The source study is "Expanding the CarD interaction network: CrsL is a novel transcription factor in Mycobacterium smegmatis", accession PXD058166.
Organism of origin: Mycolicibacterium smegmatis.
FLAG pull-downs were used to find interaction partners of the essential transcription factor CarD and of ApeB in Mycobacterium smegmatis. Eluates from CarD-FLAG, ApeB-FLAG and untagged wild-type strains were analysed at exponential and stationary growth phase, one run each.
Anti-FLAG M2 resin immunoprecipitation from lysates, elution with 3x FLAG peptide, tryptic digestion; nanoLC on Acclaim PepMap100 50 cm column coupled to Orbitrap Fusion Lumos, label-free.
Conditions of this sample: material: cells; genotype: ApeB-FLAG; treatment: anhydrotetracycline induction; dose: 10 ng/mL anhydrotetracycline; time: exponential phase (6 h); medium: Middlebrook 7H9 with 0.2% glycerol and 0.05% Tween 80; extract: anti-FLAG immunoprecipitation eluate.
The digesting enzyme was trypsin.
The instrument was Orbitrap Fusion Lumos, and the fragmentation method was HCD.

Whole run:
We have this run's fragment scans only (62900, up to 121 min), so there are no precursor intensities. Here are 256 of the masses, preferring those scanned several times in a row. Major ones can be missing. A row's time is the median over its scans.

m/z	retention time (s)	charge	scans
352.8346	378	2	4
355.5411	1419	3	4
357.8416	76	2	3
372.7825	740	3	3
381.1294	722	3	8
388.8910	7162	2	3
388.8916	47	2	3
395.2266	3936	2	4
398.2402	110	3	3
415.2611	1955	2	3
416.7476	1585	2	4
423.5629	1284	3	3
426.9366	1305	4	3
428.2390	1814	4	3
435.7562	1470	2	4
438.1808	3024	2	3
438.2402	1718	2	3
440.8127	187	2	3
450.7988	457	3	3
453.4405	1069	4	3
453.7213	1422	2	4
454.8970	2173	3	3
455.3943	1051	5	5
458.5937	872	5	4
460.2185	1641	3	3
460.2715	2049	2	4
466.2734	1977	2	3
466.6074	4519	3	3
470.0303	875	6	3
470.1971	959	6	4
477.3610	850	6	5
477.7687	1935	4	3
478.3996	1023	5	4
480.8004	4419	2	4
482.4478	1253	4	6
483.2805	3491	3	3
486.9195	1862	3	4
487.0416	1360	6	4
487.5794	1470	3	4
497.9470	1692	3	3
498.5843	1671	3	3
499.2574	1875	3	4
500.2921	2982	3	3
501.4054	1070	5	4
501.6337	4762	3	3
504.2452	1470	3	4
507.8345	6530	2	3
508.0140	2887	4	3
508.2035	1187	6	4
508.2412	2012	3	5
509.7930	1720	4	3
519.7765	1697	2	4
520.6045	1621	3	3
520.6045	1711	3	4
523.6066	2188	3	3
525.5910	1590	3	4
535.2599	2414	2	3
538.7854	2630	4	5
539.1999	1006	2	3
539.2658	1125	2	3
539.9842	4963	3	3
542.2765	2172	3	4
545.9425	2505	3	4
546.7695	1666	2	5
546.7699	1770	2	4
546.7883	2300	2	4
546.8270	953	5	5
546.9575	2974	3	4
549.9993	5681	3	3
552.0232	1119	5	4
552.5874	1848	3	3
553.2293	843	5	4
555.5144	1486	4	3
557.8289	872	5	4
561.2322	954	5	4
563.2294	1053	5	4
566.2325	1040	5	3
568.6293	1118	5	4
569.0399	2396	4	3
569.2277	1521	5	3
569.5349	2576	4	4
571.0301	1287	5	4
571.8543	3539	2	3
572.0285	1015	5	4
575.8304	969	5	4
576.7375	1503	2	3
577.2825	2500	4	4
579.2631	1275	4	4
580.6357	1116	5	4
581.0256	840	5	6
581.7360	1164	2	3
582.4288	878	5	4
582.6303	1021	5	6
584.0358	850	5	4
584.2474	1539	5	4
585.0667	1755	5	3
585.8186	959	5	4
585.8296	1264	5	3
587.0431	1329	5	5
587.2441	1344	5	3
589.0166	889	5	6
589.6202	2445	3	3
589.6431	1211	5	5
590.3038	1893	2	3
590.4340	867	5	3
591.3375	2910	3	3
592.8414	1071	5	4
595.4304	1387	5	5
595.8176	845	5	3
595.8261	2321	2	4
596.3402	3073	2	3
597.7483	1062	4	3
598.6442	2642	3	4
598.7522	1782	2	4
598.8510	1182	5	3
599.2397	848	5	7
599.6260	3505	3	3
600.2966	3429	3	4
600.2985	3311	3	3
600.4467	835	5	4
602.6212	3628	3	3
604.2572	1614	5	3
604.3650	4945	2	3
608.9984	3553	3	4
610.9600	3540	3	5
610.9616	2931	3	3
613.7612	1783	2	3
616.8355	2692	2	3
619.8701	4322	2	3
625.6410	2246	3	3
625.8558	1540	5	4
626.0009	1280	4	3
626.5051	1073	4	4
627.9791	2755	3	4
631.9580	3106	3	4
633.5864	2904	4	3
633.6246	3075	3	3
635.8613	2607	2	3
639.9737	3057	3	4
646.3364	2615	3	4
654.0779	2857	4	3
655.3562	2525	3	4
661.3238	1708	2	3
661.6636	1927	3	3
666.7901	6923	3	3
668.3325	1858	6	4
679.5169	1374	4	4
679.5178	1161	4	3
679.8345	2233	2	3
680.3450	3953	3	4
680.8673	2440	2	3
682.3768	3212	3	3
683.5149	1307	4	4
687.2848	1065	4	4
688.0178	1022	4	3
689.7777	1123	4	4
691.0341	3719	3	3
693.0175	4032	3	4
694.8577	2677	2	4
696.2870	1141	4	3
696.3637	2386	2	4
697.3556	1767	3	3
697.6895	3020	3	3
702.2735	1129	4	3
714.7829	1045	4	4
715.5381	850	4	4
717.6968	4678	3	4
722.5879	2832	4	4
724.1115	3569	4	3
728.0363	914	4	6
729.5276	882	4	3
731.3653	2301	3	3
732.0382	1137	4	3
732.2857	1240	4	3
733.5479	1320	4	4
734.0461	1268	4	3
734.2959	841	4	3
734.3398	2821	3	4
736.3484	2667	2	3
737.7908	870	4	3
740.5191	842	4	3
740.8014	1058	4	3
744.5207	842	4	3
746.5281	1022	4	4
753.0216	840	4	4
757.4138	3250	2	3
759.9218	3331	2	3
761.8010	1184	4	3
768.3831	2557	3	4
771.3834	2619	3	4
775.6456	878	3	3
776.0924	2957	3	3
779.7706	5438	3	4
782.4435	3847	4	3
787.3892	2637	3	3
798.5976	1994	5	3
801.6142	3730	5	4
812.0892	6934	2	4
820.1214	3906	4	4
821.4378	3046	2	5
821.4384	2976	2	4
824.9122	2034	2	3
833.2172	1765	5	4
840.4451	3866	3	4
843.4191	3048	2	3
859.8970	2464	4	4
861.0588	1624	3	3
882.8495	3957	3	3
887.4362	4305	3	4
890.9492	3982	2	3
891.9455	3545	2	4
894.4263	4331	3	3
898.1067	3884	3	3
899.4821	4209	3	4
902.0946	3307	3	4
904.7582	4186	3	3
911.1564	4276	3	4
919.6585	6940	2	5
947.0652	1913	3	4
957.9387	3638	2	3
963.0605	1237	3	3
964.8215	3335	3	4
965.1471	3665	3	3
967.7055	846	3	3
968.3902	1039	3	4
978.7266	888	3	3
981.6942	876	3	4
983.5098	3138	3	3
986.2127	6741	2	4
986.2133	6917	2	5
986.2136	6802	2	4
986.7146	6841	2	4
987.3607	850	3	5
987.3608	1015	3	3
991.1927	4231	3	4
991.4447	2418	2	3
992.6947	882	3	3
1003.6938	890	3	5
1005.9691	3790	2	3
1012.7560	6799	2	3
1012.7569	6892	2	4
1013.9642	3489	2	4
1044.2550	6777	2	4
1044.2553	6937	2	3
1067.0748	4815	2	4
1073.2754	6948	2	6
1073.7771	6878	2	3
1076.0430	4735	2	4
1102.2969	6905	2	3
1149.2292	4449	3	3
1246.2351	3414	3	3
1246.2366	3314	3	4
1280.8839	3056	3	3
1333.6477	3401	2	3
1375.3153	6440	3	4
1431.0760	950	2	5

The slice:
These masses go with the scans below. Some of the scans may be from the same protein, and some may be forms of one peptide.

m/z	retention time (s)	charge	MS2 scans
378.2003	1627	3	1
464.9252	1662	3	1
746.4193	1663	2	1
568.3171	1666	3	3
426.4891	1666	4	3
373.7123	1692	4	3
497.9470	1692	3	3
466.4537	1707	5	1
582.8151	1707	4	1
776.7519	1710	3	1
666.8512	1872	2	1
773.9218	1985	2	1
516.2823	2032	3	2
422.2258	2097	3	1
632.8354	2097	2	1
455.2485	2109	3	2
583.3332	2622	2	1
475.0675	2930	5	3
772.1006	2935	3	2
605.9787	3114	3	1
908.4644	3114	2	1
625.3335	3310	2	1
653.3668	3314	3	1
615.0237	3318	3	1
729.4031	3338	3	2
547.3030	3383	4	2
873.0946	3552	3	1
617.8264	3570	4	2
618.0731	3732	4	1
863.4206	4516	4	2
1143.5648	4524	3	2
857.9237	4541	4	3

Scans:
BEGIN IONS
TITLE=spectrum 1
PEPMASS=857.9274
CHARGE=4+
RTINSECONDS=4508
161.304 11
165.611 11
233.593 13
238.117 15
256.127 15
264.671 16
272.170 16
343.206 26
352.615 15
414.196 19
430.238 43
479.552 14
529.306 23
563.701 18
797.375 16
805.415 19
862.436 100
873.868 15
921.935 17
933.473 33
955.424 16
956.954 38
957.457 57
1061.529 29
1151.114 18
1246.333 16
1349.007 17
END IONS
Putative peptide: AGVDAADVLGFDLMTHDLAPSAVTGAAGEFVSAPR (probable)
Fragment annotation: internal-APS-18 238.117, internal-APS 256.127, y2 272.170, y3 343.206, b5 414.196, y4 430.238, y5 529.306, y7 805.415, y8 862.436, y9 933.473, b19^2 956.954, b19^2 13C 957.457, y11 1061.529

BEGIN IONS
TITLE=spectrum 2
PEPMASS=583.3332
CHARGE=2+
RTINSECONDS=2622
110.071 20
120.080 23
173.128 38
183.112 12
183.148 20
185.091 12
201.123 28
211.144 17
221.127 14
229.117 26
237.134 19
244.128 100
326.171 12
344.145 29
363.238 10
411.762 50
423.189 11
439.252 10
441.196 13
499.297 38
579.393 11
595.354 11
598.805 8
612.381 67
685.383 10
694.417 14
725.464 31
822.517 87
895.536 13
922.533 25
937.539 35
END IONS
Putative peptide: IDDPILRVPQ (confident)
Fragment annotation: internal-PI-28 183.148, a2 201.123, internal-PI 211.144, b2 229.117, y2 244.128, y3-17 326.171, b3 344.145, y6^2 363.238, y7^2 411.762, b4-18 423.189, internal-DPIL 439.252, b4 441.196, y4 499.297, internal-PILRV 579.393, y5-17 595.354, y5 612.381, y6 725.464, y7 822.517, b8 922.533, y8 937.539

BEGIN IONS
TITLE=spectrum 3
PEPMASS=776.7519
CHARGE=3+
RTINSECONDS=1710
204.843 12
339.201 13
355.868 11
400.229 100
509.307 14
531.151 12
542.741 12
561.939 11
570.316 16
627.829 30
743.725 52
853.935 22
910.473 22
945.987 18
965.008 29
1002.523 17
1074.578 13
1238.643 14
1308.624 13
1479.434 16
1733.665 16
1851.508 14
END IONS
Putative peptide: VPQLAIHLSDDRKGVSPDPQR (probable)
Fragment annotation: internal-PQL 339.201, y3 400.229, b5 509.307, y10^2 570.316, y11^2 627.829, y20^3 743.725, y15^2 853.935, y16^2 910.473, y17^2 945.987, b18^2 965.008, y18^2 1002.523, b10 1074.578

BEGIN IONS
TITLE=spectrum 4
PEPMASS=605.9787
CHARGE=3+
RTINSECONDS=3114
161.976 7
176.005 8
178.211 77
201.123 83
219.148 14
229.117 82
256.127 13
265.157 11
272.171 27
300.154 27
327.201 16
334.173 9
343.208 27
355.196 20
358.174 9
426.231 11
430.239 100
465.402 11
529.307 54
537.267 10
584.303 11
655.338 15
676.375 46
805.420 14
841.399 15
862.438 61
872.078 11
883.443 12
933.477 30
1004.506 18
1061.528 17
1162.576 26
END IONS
Compared with scan 1, the neutral mass is about 1612.77 Da lighter. Shared peaks include scan 1's y2, y3, y4, y5, y7, y8, y9 and y11.
Putative peptide: DLAPSAVTGAAGEFVSAPR (confident)
Fragment annotation: a2 201.123, b2 229.117, internal-APS 256.127, y5^2 265.157, y2 272.171, b3 300.154, internal-FVS 334.173, y3 343.208, internal-PSAV 355.196, y4 430.239, y5 529.307, b6-18 537.267, y6 676.375, y7 805.420, y8 862.438, b10 883.443, y9 933.477, y10 1004.506, y11 1061.528, y12 1162.576

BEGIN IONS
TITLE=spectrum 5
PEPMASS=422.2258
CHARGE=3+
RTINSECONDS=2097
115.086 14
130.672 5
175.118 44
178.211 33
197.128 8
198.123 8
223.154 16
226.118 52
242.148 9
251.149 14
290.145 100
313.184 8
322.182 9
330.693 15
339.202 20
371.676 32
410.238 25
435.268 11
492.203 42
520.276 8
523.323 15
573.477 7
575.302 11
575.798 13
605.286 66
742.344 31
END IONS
Putative peptide: PQLAIHLSDDR (confident)
Fragment annotation: y1 175.118, a2 198.123, internal-IH-28 223.154, b2 226.118, internal-QL 242.148, internal-IH 251.149, y2 290.145, internal-QLA 313.184, b6^2 330.693, b3 339.202, y6^2 371.676, b4 410.238, internal-LAIH 435.268, y4 492.203, y9^2 520.276, b5 523.323, y10-18^2 575.302, y10-17^2 575.798, y5 605.286, y6 742.344

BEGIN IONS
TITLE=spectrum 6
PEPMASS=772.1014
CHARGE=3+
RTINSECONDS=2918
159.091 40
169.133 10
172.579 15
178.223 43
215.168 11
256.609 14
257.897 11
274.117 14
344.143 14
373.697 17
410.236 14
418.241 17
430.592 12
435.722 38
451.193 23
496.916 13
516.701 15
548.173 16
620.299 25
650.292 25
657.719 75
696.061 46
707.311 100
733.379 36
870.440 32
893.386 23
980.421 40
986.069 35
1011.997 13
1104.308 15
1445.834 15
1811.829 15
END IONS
Putative peptide: IDDPILRVPQLAIHLSDDRK (probable)
Fragment annotation: b3 344.143, internal-PQLA 410.236, y3 418.241, y7^2 435.722, y5 620.299, y17^3 657.719, y18^3 696.061, y6 733.379, y7 870.440, y17^2 986.069
Likely also present: DSC[+57.0215]QGDSGGPVVC[+57.0215]SGKLQGIVSWGSGC[+57.0215]AQK, charge 4, m/z 771.10; its peaks: b5 548.173, y6 650.292, y7 707.311, y8 893.386, y9 980.421

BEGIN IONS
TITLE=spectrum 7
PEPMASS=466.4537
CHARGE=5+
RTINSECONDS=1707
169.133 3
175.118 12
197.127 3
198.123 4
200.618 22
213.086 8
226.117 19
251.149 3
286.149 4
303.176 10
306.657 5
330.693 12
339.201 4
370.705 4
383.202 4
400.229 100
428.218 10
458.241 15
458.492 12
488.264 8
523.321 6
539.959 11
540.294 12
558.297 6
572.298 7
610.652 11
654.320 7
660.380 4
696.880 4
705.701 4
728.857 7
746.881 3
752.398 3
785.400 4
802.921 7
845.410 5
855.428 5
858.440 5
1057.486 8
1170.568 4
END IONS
Putative peptide: VPQLAIHLSDDRKGVSPDPQR (probable)
Fragment annotation: a2 169.133, y1 175.118, b2 197.127, internal-PQ-28 198.123, y3^2 200.618, internal-PD 213.086, internal-PQ 226.117, internal-IH 251.149, y2-17 286.149, y2 303.176, y5^2 306.657, internal-PQL 339.201, y3-17 383.202, y3 400.229, y8^2 428.218, internal-PQLAI 523.321, internal-PQLAIH 660.380, y13^2 728.857, y14^2 785.400, y15-17^2 845.410, y8 855.428

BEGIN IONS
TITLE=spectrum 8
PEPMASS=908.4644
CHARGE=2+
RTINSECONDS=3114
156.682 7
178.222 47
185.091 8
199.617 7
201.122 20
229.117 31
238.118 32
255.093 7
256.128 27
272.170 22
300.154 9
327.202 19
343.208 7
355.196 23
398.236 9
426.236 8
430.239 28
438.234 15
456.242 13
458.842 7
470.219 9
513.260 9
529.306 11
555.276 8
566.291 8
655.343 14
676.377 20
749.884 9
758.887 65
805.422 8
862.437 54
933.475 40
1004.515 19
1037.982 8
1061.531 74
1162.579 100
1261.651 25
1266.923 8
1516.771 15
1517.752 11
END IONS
The same neutral mass as scan 4, in a different charge state and at about the same time. Recurring here: scan 4's y5, y6, y7, y8, y9, y10, y11 and y12.
Putative peptide: DLAPSAVTGAAGEFVSAPR (confident)
Fragment annotation: internal-PS 185.091, a2 201.122, b2 229.117, internal-APS-18 238.118, internal-APS 256.128, y2 272.170, b3 300.154, y3 343.208, internal-PSAV 355.196, y4 430.239, internal-PSAVT 456.242, y5 529.306, b6 555.276, y6 676.377, y16-18^2 749.884, y16^2 758.887, y7 805.422, y8 862.437, y9 933.475, y10 1004.515, y11 1061.531, y12 1162.579, y13 1261.651, y16 1516.771

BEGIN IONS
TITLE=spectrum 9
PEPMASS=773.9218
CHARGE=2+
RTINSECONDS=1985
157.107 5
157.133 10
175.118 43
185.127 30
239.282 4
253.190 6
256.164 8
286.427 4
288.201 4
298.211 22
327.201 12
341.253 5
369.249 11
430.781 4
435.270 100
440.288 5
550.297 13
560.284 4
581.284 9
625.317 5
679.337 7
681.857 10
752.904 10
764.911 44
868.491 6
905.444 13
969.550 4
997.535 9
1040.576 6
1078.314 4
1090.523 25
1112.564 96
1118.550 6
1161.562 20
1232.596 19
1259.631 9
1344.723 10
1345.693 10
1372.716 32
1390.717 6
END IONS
Putative peptide: IALAAGQSREDFLR (confident)
Fragment annotation: y1-18 157.107, a2 157.133, y1 175.118, b2 185.127, internal-ALA 256.164, y2 288.201, b3 298.211, internal-ALAA 327.201, a4 341.253, b4 369.249, y3 435.270, b5 440.288, y4 550.297, y10-17^2 581.284, y11^2 625.317, y5 679.337, y12^2 681.857, precursor-18^2 764.911, b9 868.491, y7-17 905.444, a10 969.550, b10 997.535, y9-17 1090.523, b11 1112.564, y10-17 1161.562, y11-17 1232.596, b12 1259.631, a13 1344.723, b13 1372.716

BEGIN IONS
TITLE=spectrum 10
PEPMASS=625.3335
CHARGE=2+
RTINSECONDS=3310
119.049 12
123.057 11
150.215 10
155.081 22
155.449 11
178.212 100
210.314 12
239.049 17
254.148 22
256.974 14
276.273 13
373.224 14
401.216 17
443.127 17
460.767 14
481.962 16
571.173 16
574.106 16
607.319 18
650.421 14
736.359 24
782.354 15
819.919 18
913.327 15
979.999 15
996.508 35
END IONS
Putative peptide: PGVFIEFVADR (confident)
Fragment annotation: b2 155.081, b3 254.148, a4 373.224, b4 401.216, y5 607.319, y6 736.359, y8 996.508

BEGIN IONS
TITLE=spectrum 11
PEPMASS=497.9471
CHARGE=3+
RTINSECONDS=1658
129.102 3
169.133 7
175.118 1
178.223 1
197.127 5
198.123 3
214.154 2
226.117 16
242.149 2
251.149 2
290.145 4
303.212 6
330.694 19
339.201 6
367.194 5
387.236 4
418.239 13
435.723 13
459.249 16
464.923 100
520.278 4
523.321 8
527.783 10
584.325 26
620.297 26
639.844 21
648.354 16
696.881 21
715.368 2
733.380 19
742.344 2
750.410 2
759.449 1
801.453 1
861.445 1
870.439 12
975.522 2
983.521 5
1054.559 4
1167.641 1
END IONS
Compared with scan 6, the neutral mass is about 822.46 Da lighter. The peaks in common include scan 6's y3, y5, y6, y7 and y7^2.
Putative peptide: VPQLAIHLSDDRK (confident)
Fragment annotation: y1-18 129.102, a2 169.133, b2 197.127, internal-PQ-28 198.123, internal-QL-28 214.154, internal-PQ 226.117, internal-QL 242.149, internal-IH 251.149, y2 303.212, internal-PQL 339.201, y6^2 367.194, y3 418.239, y7^2 435.723, y12^3 464.923, internal-PQLAI 523.321, y9^2 527.783, y10^2 584.325, y5 620.297, y11-17^2 639.844, y11^2 648.354, y12^2 696.881, y6-18 715.368, y6 733.380, b7 759.449, y7 870.439, y8 983.521, y9 1054.559, y10 1167.641

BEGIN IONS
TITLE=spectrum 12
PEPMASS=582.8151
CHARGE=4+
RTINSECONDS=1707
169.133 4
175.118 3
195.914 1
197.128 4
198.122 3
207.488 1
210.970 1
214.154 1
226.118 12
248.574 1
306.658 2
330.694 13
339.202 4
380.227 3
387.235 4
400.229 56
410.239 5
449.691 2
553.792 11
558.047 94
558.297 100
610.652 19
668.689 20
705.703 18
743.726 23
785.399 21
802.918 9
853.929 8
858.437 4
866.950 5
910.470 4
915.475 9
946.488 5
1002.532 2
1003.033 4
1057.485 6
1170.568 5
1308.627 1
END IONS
Same neutral mass as scan 7, at another charge and at about the same time. Shared peaks include that scan's b2, y1, y3, y5^2 and y14^2.
Putative peptide: VPQLAIHLSDDRKGVSPDPQR (probable)
Fragment annotation: a2 169.133, y1 175.118, b2 197.128, y5^2 306.658, internal-PQL 339.202, b7^2 380.227, y3 400.229, internal-PQLA 410.239, y20^4 558.047, y20^4 13C 558.297, y18^3 668.689, y20^3 743.726, y14^2 785.399, y15^2 853.929, y16^2 910.470, y18^2 1002.532, y18^2 13C 1003.033

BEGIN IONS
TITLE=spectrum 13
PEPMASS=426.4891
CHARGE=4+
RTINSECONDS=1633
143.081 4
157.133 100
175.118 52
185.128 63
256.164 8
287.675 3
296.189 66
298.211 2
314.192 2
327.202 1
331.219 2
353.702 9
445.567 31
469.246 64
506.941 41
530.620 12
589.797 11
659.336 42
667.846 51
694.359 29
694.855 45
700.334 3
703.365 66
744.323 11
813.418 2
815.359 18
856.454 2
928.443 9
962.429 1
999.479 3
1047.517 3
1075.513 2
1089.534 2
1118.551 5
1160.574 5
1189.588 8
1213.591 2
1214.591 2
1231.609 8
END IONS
Against scan 9, the neutral mass is about 156.10 Da heavier. The peaks in common include that scan's b2, b3 and y1. Shifted by that mass, divided by the ion's charge: scan 9's y11^2 to 703.365 (y12^2 here).
Putative peptide: IALAAGQSREDFLRR (confident)
Fragment annotation: internal-AA 143.081, a2 157.133, y1 175.118, b2 185.128, internal-ALA 256.164, y4-17^2 287.675, y4^2 296.189, b3 298.211, y2-17 314.192, internal-ALAA 327.202, y2 331.219, y5^2 353.702, y11^3 445.567, y12^3 469.246, y13^3 506.941, y14^3 530.620, y11-17^2 659.336, y11^2 667.846, y12-18^2 694.359, y12-17^2 694.855, y12^2 703.365

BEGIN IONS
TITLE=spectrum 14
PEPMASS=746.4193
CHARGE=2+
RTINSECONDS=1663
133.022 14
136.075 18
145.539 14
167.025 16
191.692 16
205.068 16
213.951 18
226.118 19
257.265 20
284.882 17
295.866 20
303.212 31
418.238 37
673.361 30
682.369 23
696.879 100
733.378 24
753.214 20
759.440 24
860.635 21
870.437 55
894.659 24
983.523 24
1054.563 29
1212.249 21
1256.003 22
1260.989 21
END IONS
The same neutral mass as scan 11, at another charge and at about the same time. Shared peaks include that scan's b7, y2, y3, y6, y7, y8, y9 and y12^2.
Putative peptide: VPQLAIHLSDDRK (confident)
Fragment annotation: internal-PQ 226.118, y2 303.212, y3 418.238, b12^2 673.361, y12^2 696.879, y6 733.378, b7 759.440, y7 870.437, y8 983.523, y9 1054.563

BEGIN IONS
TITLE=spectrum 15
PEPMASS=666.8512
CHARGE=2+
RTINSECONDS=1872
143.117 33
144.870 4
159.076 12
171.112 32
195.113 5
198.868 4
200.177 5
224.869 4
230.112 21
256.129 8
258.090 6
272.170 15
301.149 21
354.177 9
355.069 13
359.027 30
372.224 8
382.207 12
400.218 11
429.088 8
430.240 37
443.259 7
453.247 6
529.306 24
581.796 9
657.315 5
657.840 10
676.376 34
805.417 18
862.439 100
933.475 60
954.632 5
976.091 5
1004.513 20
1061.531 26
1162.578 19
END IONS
Against scan 8, this peptide measures about 483.23 Da lighter. Shared peaks include that scan's y4, y5, y6, y7, y8, y9, y10 and y12.
Putative peptide: AVTGAAGEFVSAPR (confident)
Fragment annotation: a2 143.117, internal-TG 159.076, b2 171.112, internal-TGA 230.112, internal-SAP 256.129, y2 272.170, internal-TGAA 301.149, a5 372.224, b5-18 382.207, b5 400.218, y4 430.240, b6-18 453.247, y5 529.306, y12^2 581.796, b8 657.315, precursor-18^2 657.840, y6 676.376, y7 805.417, y8 862.439, y9 933.475, y10 1004.513, b12 1061.531, y12 1162.578

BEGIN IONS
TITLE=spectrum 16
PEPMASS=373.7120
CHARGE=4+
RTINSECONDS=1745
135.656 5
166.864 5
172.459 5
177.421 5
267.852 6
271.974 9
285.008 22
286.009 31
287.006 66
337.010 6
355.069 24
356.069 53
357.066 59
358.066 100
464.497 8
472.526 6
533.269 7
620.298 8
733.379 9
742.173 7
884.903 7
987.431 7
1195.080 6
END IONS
Putative peptide: VPQLAIHLSDDRK (probable)
Fragment annotation: y4 533.269, y5 620.298, y6 733.379

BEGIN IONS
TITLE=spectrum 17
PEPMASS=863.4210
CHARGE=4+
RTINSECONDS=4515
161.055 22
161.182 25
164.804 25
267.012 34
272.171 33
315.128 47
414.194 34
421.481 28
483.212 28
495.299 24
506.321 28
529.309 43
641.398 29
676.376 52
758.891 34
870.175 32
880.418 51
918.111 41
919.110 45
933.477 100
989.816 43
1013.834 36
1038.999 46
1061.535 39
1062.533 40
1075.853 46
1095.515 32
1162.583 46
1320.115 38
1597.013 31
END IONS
Putative peptide: AGVDAADVLGFDLMTHDLAPSAVTGAAGEFVSAPR with a sodium ion in place of a proton (+21.982 Da); the site is not settled (possible)
Fragment annotation: y2 272.171, b5 414.194, y5 529.309, y6 676.376, y16^2 758.891, y26^3 880.418, y27^3 918.111, y9 933.477, y11 1061.535, y11 13C 1062.533, b22^2 1095.515, y12 1162.583, y26^2 1320.115

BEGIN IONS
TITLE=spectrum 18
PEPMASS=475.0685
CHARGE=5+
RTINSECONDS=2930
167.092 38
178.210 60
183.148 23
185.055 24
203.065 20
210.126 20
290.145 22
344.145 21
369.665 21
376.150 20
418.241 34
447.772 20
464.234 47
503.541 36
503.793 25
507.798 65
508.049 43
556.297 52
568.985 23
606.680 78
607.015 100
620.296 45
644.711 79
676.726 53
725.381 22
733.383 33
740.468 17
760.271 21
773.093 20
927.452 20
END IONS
Putative peptide: IDDPILRVPQLAIH[+57.0215]LSDDRK (possible)
Fragment annotation: b3 344.145, y3 418.241, y7^2 464.234, y9^2 556.297, y14^3 568.985, y15^3 606.680, y15^3 13C 607.015, y5 620.296, y17^3 676.726, y12^2 725.381, y6 733.383, y7 927.452

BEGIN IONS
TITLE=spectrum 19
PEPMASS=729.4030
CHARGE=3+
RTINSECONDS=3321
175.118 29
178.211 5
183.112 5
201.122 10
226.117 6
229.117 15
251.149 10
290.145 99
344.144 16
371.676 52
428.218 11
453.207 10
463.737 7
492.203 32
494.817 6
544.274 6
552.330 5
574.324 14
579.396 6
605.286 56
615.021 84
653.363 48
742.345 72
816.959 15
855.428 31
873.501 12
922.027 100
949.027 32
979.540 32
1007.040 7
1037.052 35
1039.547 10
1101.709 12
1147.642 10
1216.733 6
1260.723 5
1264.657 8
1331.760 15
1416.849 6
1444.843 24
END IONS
Relative to scan 6, this peptide measures about 128.10 Da lighter. The peaks in common include scan 6's b3. Shifted by that mass, divided by the ion's charge: that scan's y3 to 290.145 (y2 here), y5 to 492.203 (y4 here), y6 to 605.286 (y5 here), y7 to 742.345 (y6 here), y7^2 to 371.676 (y6^2 here).
Putative peptide: IDDPILRVPQLAIHLSDDR (confident)
Fragment annotation: y1 175.118, a2 201.122, internal-PQ 226.117, b2 229.117, internal-IH 251.149, y2 290.145, b3 344.144, y6^2 371.676, y7^2 428.218, internal-HLSD 453.207, y8^2 463.737, y4 492.203, b10^2 574.324, internal-PILRV 579.396, y5 605.286, y16^3 615.021, y17^3 653.363, y6 742.345, y14^2 816.959, y7 855.428, y15^2 873.501, y16^2 922.027, b17^2 949.027, y17^2 979.540, y18^2 1037.052, y9 1039.547, b10 1147.642, b11 1260.723, y11 1264.657, b12 1331.760, a13 1416.849, b13 1444.843

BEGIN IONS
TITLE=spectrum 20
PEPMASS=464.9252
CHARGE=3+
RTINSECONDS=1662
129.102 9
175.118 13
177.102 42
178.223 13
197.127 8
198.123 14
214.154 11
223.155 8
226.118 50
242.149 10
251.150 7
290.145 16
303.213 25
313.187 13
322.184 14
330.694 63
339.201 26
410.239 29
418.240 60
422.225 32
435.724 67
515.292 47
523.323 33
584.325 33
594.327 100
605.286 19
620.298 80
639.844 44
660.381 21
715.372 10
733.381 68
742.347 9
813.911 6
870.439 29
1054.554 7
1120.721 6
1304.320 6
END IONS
Against scan 11, this peptide measures about 99.07 Da lighter. Shared peaks include that scan's y2, y3, y5, y6, y7, y7^2, y9 and y10^2. Moved by the same mass: scan 11's b7 to 660.381 (b6 here).
Putative peptide: PQLAIHLSDDRK (confident)
Fragment annotation: y1-18 129.102, a2 198.123, internal-QL-28 214.154, internal-IH-28 223.155, b2 226.118, internal-QL 242.149, internal-IH 251.150, y2 303.213, internal-QLA 313.187, b6-17^2 322.184, b6^2 330.694, b3 339.201, b4 410.239, y3 418.240, y7^2 435.724, b5 523.323, y10^2 584.325, y5 620.298, y11-17^2 639.844, b6 660.381, y6-18 715.372, y6 733.381, y7 870.439, y9 1054.554

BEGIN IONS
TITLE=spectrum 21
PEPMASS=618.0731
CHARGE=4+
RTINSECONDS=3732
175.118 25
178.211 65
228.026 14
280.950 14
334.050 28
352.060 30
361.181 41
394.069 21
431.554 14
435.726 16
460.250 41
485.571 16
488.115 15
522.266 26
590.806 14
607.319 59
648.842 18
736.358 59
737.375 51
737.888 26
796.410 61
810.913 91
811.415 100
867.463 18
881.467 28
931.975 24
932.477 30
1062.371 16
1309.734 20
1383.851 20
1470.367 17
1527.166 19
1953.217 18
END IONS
Putative peptide: HLN[+0.9840]GVWGLGERPGVFIEFVADR (probable)
Fragment annotation: y1 175.118, y3 361.181, y4 460.250, b5 522.266, y5 607.319, y6 736.358, b14^2 737.375, y14^2 796.410, b15^2 810.913, b15^2 13C 811.415, b16^2 867.463, y16^2 881.467, b17^2 931.975, b17^2 13C 932.477

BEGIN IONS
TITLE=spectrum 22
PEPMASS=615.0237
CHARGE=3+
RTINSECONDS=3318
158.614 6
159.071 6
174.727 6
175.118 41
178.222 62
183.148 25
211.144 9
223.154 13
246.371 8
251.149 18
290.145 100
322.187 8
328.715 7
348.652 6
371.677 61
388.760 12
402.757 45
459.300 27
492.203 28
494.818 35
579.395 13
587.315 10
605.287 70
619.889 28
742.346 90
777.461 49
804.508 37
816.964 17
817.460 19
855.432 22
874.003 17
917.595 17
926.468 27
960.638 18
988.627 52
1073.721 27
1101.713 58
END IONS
Against scan 19, the neutral mass is about 343.14 Da lighter. The peaks in common include scan 19's y1, y2, y4, y5, y6, y6^2, y7 and y14^2. Shifted by that mass, divided by the ion's charge: scan 19's b10 to 804.508 (b7 here), b10^2 to 402.757 (b7^2 here), b11 to 917.595 (b8 here), b12 to 988.627 (b9 here), b13 to 1101.713 (b10 here).
Putative peptide: PILRVPQLAIHLSDDR (confident)
Fragment annotation: y1 175.118, a2 183.148, b2 211.144, internal-IH-28 223.154, internal-IH 251.149, y2 290.145, internal-AIH 322.187, y6^2 371.677, b7^2 402.757, b8^2 459.300, y4 492.203, b9^2 494.818, b5 579.395, y5 605.287, b11^2 619.889, y6 742.346, b14^2 777.461, b7 804.508, y14^2 816.964, y14^2 13C 817.460, y7 855.432, b8 917.595, y8 926.468, a9 960.638, b9 988.627, a10 1073.721, b10 1101.713

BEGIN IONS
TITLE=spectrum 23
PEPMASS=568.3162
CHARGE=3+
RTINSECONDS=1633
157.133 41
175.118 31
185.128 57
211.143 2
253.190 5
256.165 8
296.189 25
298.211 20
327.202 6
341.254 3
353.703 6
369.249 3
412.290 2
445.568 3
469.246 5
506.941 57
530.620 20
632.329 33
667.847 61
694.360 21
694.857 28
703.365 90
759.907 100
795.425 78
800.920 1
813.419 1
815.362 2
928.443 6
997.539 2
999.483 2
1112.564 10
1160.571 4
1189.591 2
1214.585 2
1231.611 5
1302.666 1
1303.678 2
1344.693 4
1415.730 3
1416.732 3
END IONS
The same neutral mass as scan 13, in a different charge state and at about the same time. Shared peaks include scan 13's y1, y4^2, y5^2, y11^2, y12^2, y12^3, y13^3 and y14^3.
Putative peptide: IALAAGQSREDFLRR (confident)
Fragment annotation: a2 157.133, y1 175.118, b2 185.128, internal-ALA 256.165, y4^2 296.189, b3 298.211, internal-ALAA 327.202, a4 341.254, y5^2 353.703, b4 369.249, y12^3 469.246, y13^3 506.941, y14^3 530.620, y10^2 632.329, y11^2 667.847, y12-18^2 694.360, y12-17^2 694.857, y12^2 703.365, y13^2 759.907, y14^2 795.425, b10 997.539, b11 1112.564, y9-17 1189.591

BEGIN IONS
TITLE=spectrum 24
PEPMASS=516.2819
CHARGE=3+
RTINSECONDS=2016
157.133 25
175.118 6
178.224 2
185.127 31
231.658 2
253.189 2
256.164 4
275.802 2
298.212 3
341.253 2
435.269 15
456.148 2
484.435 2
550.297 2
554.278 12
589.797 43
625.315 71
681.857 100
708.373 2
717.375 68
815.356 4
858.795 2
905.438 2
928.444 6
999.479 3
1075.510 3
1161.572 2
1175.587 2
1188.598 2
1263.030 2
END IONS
The same neutral mass as scan 9, in a different charge state. Recurring here: that scan's b2, b3, y1, y3, y4, y11^2 and y12^2.
Putative peptide: IALAAGQSREDFLR (confident)
Fragment annotation: a2 157.133, y1 175.118, b2 185.127, internal-ALA 256.164, b3 298.212, y3 435.269, y4 550.297, y9^2 554.278, y10^2 589.797, y11^2 625.315, y12^2 681.857, y13-18^2 708.373, y13^2 717.375, y7-17 905.438

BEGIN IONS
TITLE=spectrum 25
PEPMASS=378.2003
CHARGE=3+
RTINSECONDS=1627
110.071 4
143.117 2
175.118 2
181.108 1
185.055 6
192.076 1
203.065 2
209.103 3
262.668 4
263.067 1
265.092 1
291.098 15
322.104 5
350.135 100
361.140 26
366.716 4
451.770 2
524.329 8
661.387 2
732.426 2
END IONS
Putative peptide: DDGIAHHLVR (confident)
Fragment annotation: Imm-H 110.071, y1 175.118, a2 203.065, y4^2 262.668, y6^2 366.716, y8^2 451.770, y4 524.329, y5 661.387, y6 732.426

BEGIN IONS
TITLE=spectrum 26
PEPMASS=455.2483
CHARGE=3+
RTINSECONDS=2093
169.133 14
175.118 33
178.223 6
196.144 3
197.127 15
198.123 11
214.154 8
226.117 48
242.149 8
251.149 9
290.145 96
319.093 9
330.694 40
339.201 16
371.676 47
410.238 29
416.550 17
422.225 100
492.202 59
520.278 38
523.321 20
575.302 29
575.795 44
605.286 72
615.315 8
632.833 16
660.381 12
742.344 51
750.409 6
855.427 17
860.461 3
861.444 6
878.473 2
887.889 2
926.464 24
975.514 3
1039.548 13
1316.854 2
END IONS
Compared with scan 5, this peptide measures about 99.07 Da heavier. Recurring here: scan 5's y1, y2, y4, y5, y6, y6^2 and y9^2.
Putative peptide: VPQLAIHLSDDR (confident)
Fragment annotation: a2 169.133, y1 175.118, b2 197.127, internal-PQ-28 198.123, internal-QL-28 214.154, internal-PQ 226.117, internal-QL 242.149, internal-IH 251.149, y2 290.145, internal-PQL 339.201, y6^2 371.676, internal-PQLA 410.238, y11^3 422.225, y4 492.202, y9^2 520.278, internal-PQLAI 523.321, y10-18^2 575.302, y10-17^2 575.795, y5 605.286, y11^2 632.833, internal-PQLAIH 660.381, y6 742.344, y7 855.427, y8 926.464, y9 1039.548

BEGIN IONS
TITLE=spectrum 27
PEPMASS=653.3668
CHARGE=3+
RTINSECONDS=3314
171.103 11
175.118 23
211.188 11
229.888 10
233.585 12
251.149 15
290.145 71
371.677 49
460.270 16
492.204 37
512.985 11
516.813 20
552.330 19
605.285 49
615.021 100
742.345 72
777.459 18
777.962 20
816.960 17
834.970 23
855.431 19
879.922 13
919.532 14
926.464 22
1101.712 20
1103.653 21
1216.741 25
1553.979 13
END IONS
Against scan 22, this peptide measures about 115.03 Da heavier. Shared peaks include scan 22's y2, y4, y5, y6, y6^2, y7, y8 and y14^2. Moved by the same mass, divided by the ion's charge: scan 22's b7 to 919.532 (b8 here), b7^2 to 460.270 (b8^2 here), b8^2 to 516.813 (b9^2 here), b9 to 1103.653 (b10 here), b9^2 to 552.330 (b10^2 here).
Putative peptide: DPILRVPQLAIHLSDDR (confident)
Fragment annotation: y1 175.118, internal-IH 251.149, y2 290.145, y6^2 371.677, b8^2 460.270, y4 492.204, b9^2 516.813, b10^2 552.330, y5 605.285, y16^3 615.021, y6 742.345, b14^2 777.459, b14^2 13C 777.962, y14^2 816.960, b15^2 834.970, y7 855.431, b8 919.532, y8 926.464, b10 1103.653, b11 1216.741

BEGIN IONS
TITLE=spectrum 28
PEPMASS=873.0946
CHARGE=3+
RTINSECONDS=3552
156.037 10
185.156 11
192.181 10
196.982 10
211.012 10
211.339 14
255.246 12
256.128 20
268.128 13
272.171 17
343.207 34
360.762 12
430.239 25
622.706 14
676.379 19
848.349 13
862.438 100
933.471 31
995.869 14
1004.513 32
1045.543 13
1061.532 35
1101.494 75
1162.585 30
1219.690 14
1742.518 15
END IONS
Relative to scan 4, the neutral mass is about 801.35 Da heavier. Shared peaks include that scan's y3, y4, y6, y8, y9, y10, y11 and y12. Moved by the same mass: scan 4's b3 to 1101.494 (b10 here).
Putative peptide: GFDLMTHDLAPSAVTGAAGEFVSAPR (probable)
Fragment annotation: internal-APS 256.128, y2 272.171, y3 343.207, y4 430.239, y6 676.379, y8 862.438, y9 933.471, y10 1004.513, y11 1061.532, b10 1101.494, y12 1162.585

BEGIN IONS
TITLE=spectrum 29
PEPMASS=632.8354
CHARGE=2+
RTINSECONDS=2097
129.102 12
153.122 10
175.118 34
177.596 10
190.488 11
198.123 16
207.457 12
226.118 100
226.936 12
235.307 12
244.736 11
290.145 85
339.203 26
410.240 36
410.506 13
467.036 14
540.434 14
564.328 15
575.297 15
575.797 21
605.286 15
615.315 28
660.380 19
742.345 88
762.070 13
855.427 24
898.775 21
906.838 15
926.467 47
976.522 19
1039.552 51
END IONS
Same neutral mass as scan 5, at another charge and at about the same time. Shared peaks include scan 5's b2, b3, b4, y1, y2, y5 and y6.
Putative peptide: PQLAIHLSDDR (confident)
Fragment annotation: y1 175.118, a2 198.123, b2 226.118, y2 290.145, b3 339.203, b4 410.240, y10-18^2 575.297, y10-17^2 575.797, y5 605.286, b6 660.380, y6 742.345, y7 855.427, y8 926.467, y9 1039.552

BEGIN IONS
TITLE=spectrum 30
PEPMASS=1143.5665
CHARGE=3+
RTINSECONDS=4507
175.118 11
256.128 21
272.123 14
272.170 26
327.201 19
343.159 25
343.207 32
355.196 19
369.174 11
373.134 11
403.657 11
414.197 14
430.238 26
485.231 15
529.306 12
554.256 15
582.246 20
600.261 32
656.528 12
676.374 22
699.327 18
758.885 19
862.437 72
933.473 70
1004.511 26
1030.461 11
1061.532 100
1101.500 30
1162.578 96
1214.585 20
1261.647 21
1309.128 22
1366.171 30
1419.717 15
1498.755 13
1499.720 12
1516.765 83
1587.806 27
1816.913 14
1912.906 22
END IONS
The same neutral mass as scan 1, at another charge and at about the same time. Shared peaks include scan 1's b5, y2, y3, y4, y5, y8, y9 and y11.
Putative peptide: AGVDAADVLGFDLMTHDLAPSAVTGAAGEFVSAPR (confident)
Fragment annotation: y1 175.118, internal-APS 256.128, internal-GVD 272.123, y2 272.170, b4 343.159, y3 343.207, internal-PSAV 355.196, internal-DAAD 373.134, b5 414.197, y4 430.238, b6 485.231, y5 529.306, b7-18 582.246, b7 600.261, y6 676.374, b8 699.327, y16^2 758.885, y8 862.437, y9 933.473, y10 1004.511, y11 1061.532, y12 1162.578, y13 1261.647, y26^2 1309.128, y15 1419.717, y16-18 1498.755, y16 1516.765, y17 1587.806, b19 1912.906

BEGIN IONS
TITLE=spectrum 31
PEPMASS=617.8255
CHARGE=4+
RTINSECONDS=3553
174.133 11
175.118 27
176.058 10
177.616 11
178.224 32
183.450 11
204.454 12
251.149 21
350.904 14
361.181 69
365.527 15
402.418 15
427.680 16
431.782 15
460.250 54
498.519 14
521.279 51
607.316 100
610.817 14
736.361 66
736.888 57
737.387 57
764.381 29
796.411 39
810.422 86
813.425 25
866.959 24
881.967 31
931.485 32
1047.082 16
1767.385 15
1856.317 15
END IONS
Against scan 21, the neutral mass is about 0.99 Da lighter. Recurring here: that scan's y1, y3, y4, y5, y6 and y14^2. Shifted by that mass, divided by the ion's charge: scan 21's b5 to 521.279, b14^2 to 736.888, b15^2 to 810.422, b16^2 to 866.959, b17^2 to 931.485.
Putative peptide: HLNGVWGLGERPGVFIEFVADR (confident)
Fragment annotation: y1 175.118, b2 251.149, y3 361.181, y4 460.250, b5 521.279, y5 607.316, y6 736.361, b14^2 736.888, b14^2 13C 737.387, b7 764.381, y14^2 796.411, b15^2 810.422, b16^2 866.959, b17^2 931.485

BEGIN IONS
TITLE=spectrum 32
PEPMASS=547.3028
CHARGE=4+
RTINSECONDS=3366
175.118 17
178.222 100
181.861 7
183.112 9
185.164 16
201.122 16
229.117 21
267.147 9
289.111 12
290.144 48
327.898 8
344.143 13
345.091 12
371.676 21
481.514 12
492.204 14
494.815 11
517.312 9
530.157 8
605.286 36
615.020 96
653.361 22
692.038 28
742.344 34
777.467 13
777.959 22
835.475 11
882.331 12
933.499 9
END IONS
The same neutral mass as scan 19, in a different charge state. Recurring here: that scan's y1, y2, y4, y5, y6, y6^2, y16^3 and y17^3.
Putative peptide: IDDPILRVPQLAIHLSDDR (probable)
Fragment annotation: y1 175.118, a2 201.122, b2 229.117, y2 290.144, b3 344.143, y6^2 371.676, y4 492.204, y5 605.286, y16^3 615.020, y17^3 653.361, y6 742.344

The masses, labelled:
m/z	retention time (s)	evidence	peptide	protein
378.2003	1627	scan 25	DDGIAHHLVR	apeB
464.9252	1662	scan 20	PQLAIHLSDDRK	apeB
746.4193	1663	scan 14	VPQLAIHLSDDRK	apeB
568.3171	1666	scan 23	IALAAGQSREDFLRR	apeB
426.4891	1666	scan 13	IALAAGQSREDFLRR	apeB
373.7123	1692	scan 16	VPQLAIHLSDDRK	apeB
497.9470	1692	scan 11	VPQLAIHLSDDRK	apeB
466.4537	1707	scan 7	VPQLAIHLSDDRKGVSPDPQR	apeB
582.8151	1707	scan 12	VPQLAIHLSDDRKGVSPDPQR	apeB
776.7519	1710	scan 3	VPQLAIHLSDDRKGVSPDPQR	apeB
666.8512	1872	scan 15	AVTGAAGEFVSAPR	apeB
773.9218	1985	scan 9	IALAAGQSREDFLR	apeB
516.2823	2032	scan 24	IALAAGQSREDFLR	apeB
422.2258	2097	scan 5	PQLAIHLSDDR	apeB
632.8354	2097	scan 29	PQLAIHLSDDR	apeB
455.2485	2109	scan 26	VPQLAIHLSDDR	apeB
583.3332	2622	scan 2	IDDPILRVPQ	apeB
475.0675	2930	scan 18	IDDPILRVPQLAIH[+57.0215]LSDDRK (only a guess)	apeB, if the peptide is right
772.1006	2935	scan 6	IDDPILRVPQLAIHLSDDRK	apeB
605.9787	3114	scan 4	DLAPSAVTGAAGEFVSAPR	apeB
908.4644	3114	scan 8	DLAPSAVTGAAGEFVSAPR	apeB
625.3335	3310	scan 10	PGVFIEFVADR	apeB
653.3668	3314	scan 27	DPILRVPQLAIHLSDDR	apeB
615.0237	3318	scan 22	PILRVPQLAIHLSDDR	apeB
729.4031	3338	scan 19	IDDPILRVPQLAIHLSDDR	apeB
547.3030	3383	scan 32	IDDPILRVPQLAIHLSDDR	apeB
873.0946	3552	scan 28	GFDLMTHDLAPSAVTGAAGEFVSAPR	apeB
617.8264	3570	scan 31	HLNGVWGLGERPGVFIEFVADR	apeB
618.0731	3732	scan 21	HLN[+0.9840]GVWGLGERPGVFIEFVADR	apeB
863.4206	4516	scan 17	AGVDAADVLGFDLMTHDLAPSAVTGAAGEFVSAPR with a sodium ion in place of a proton (+21.982 Da); the site is not settled (only a guess)	apeB, if the peptide is right
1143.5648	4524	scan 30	AGVDAADVLGFDLMTHDLAPSAVTGAAGEFVSAPR	apeB
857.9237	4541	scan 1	AGVDAADVLGFDLMTHDLAPSAVTGAAGEFVSAPR	apeB

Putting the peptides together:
- Scans 1, 2, 3, 4, 5, 6, 7, 8, 9, 10, 11, 12, 13, 14, 15, 16, 19, 20, 21, 22, 23, 24, 25, 26, 27, 28, 29, 30, 31 and 32: 19 peptides of Probable M18 family aminopeptidase 2 (apeB, I7FLC6). These scans cover residues 130-224 and 278-292 of its 421 residues. Scans 17 and 18 may belong here too.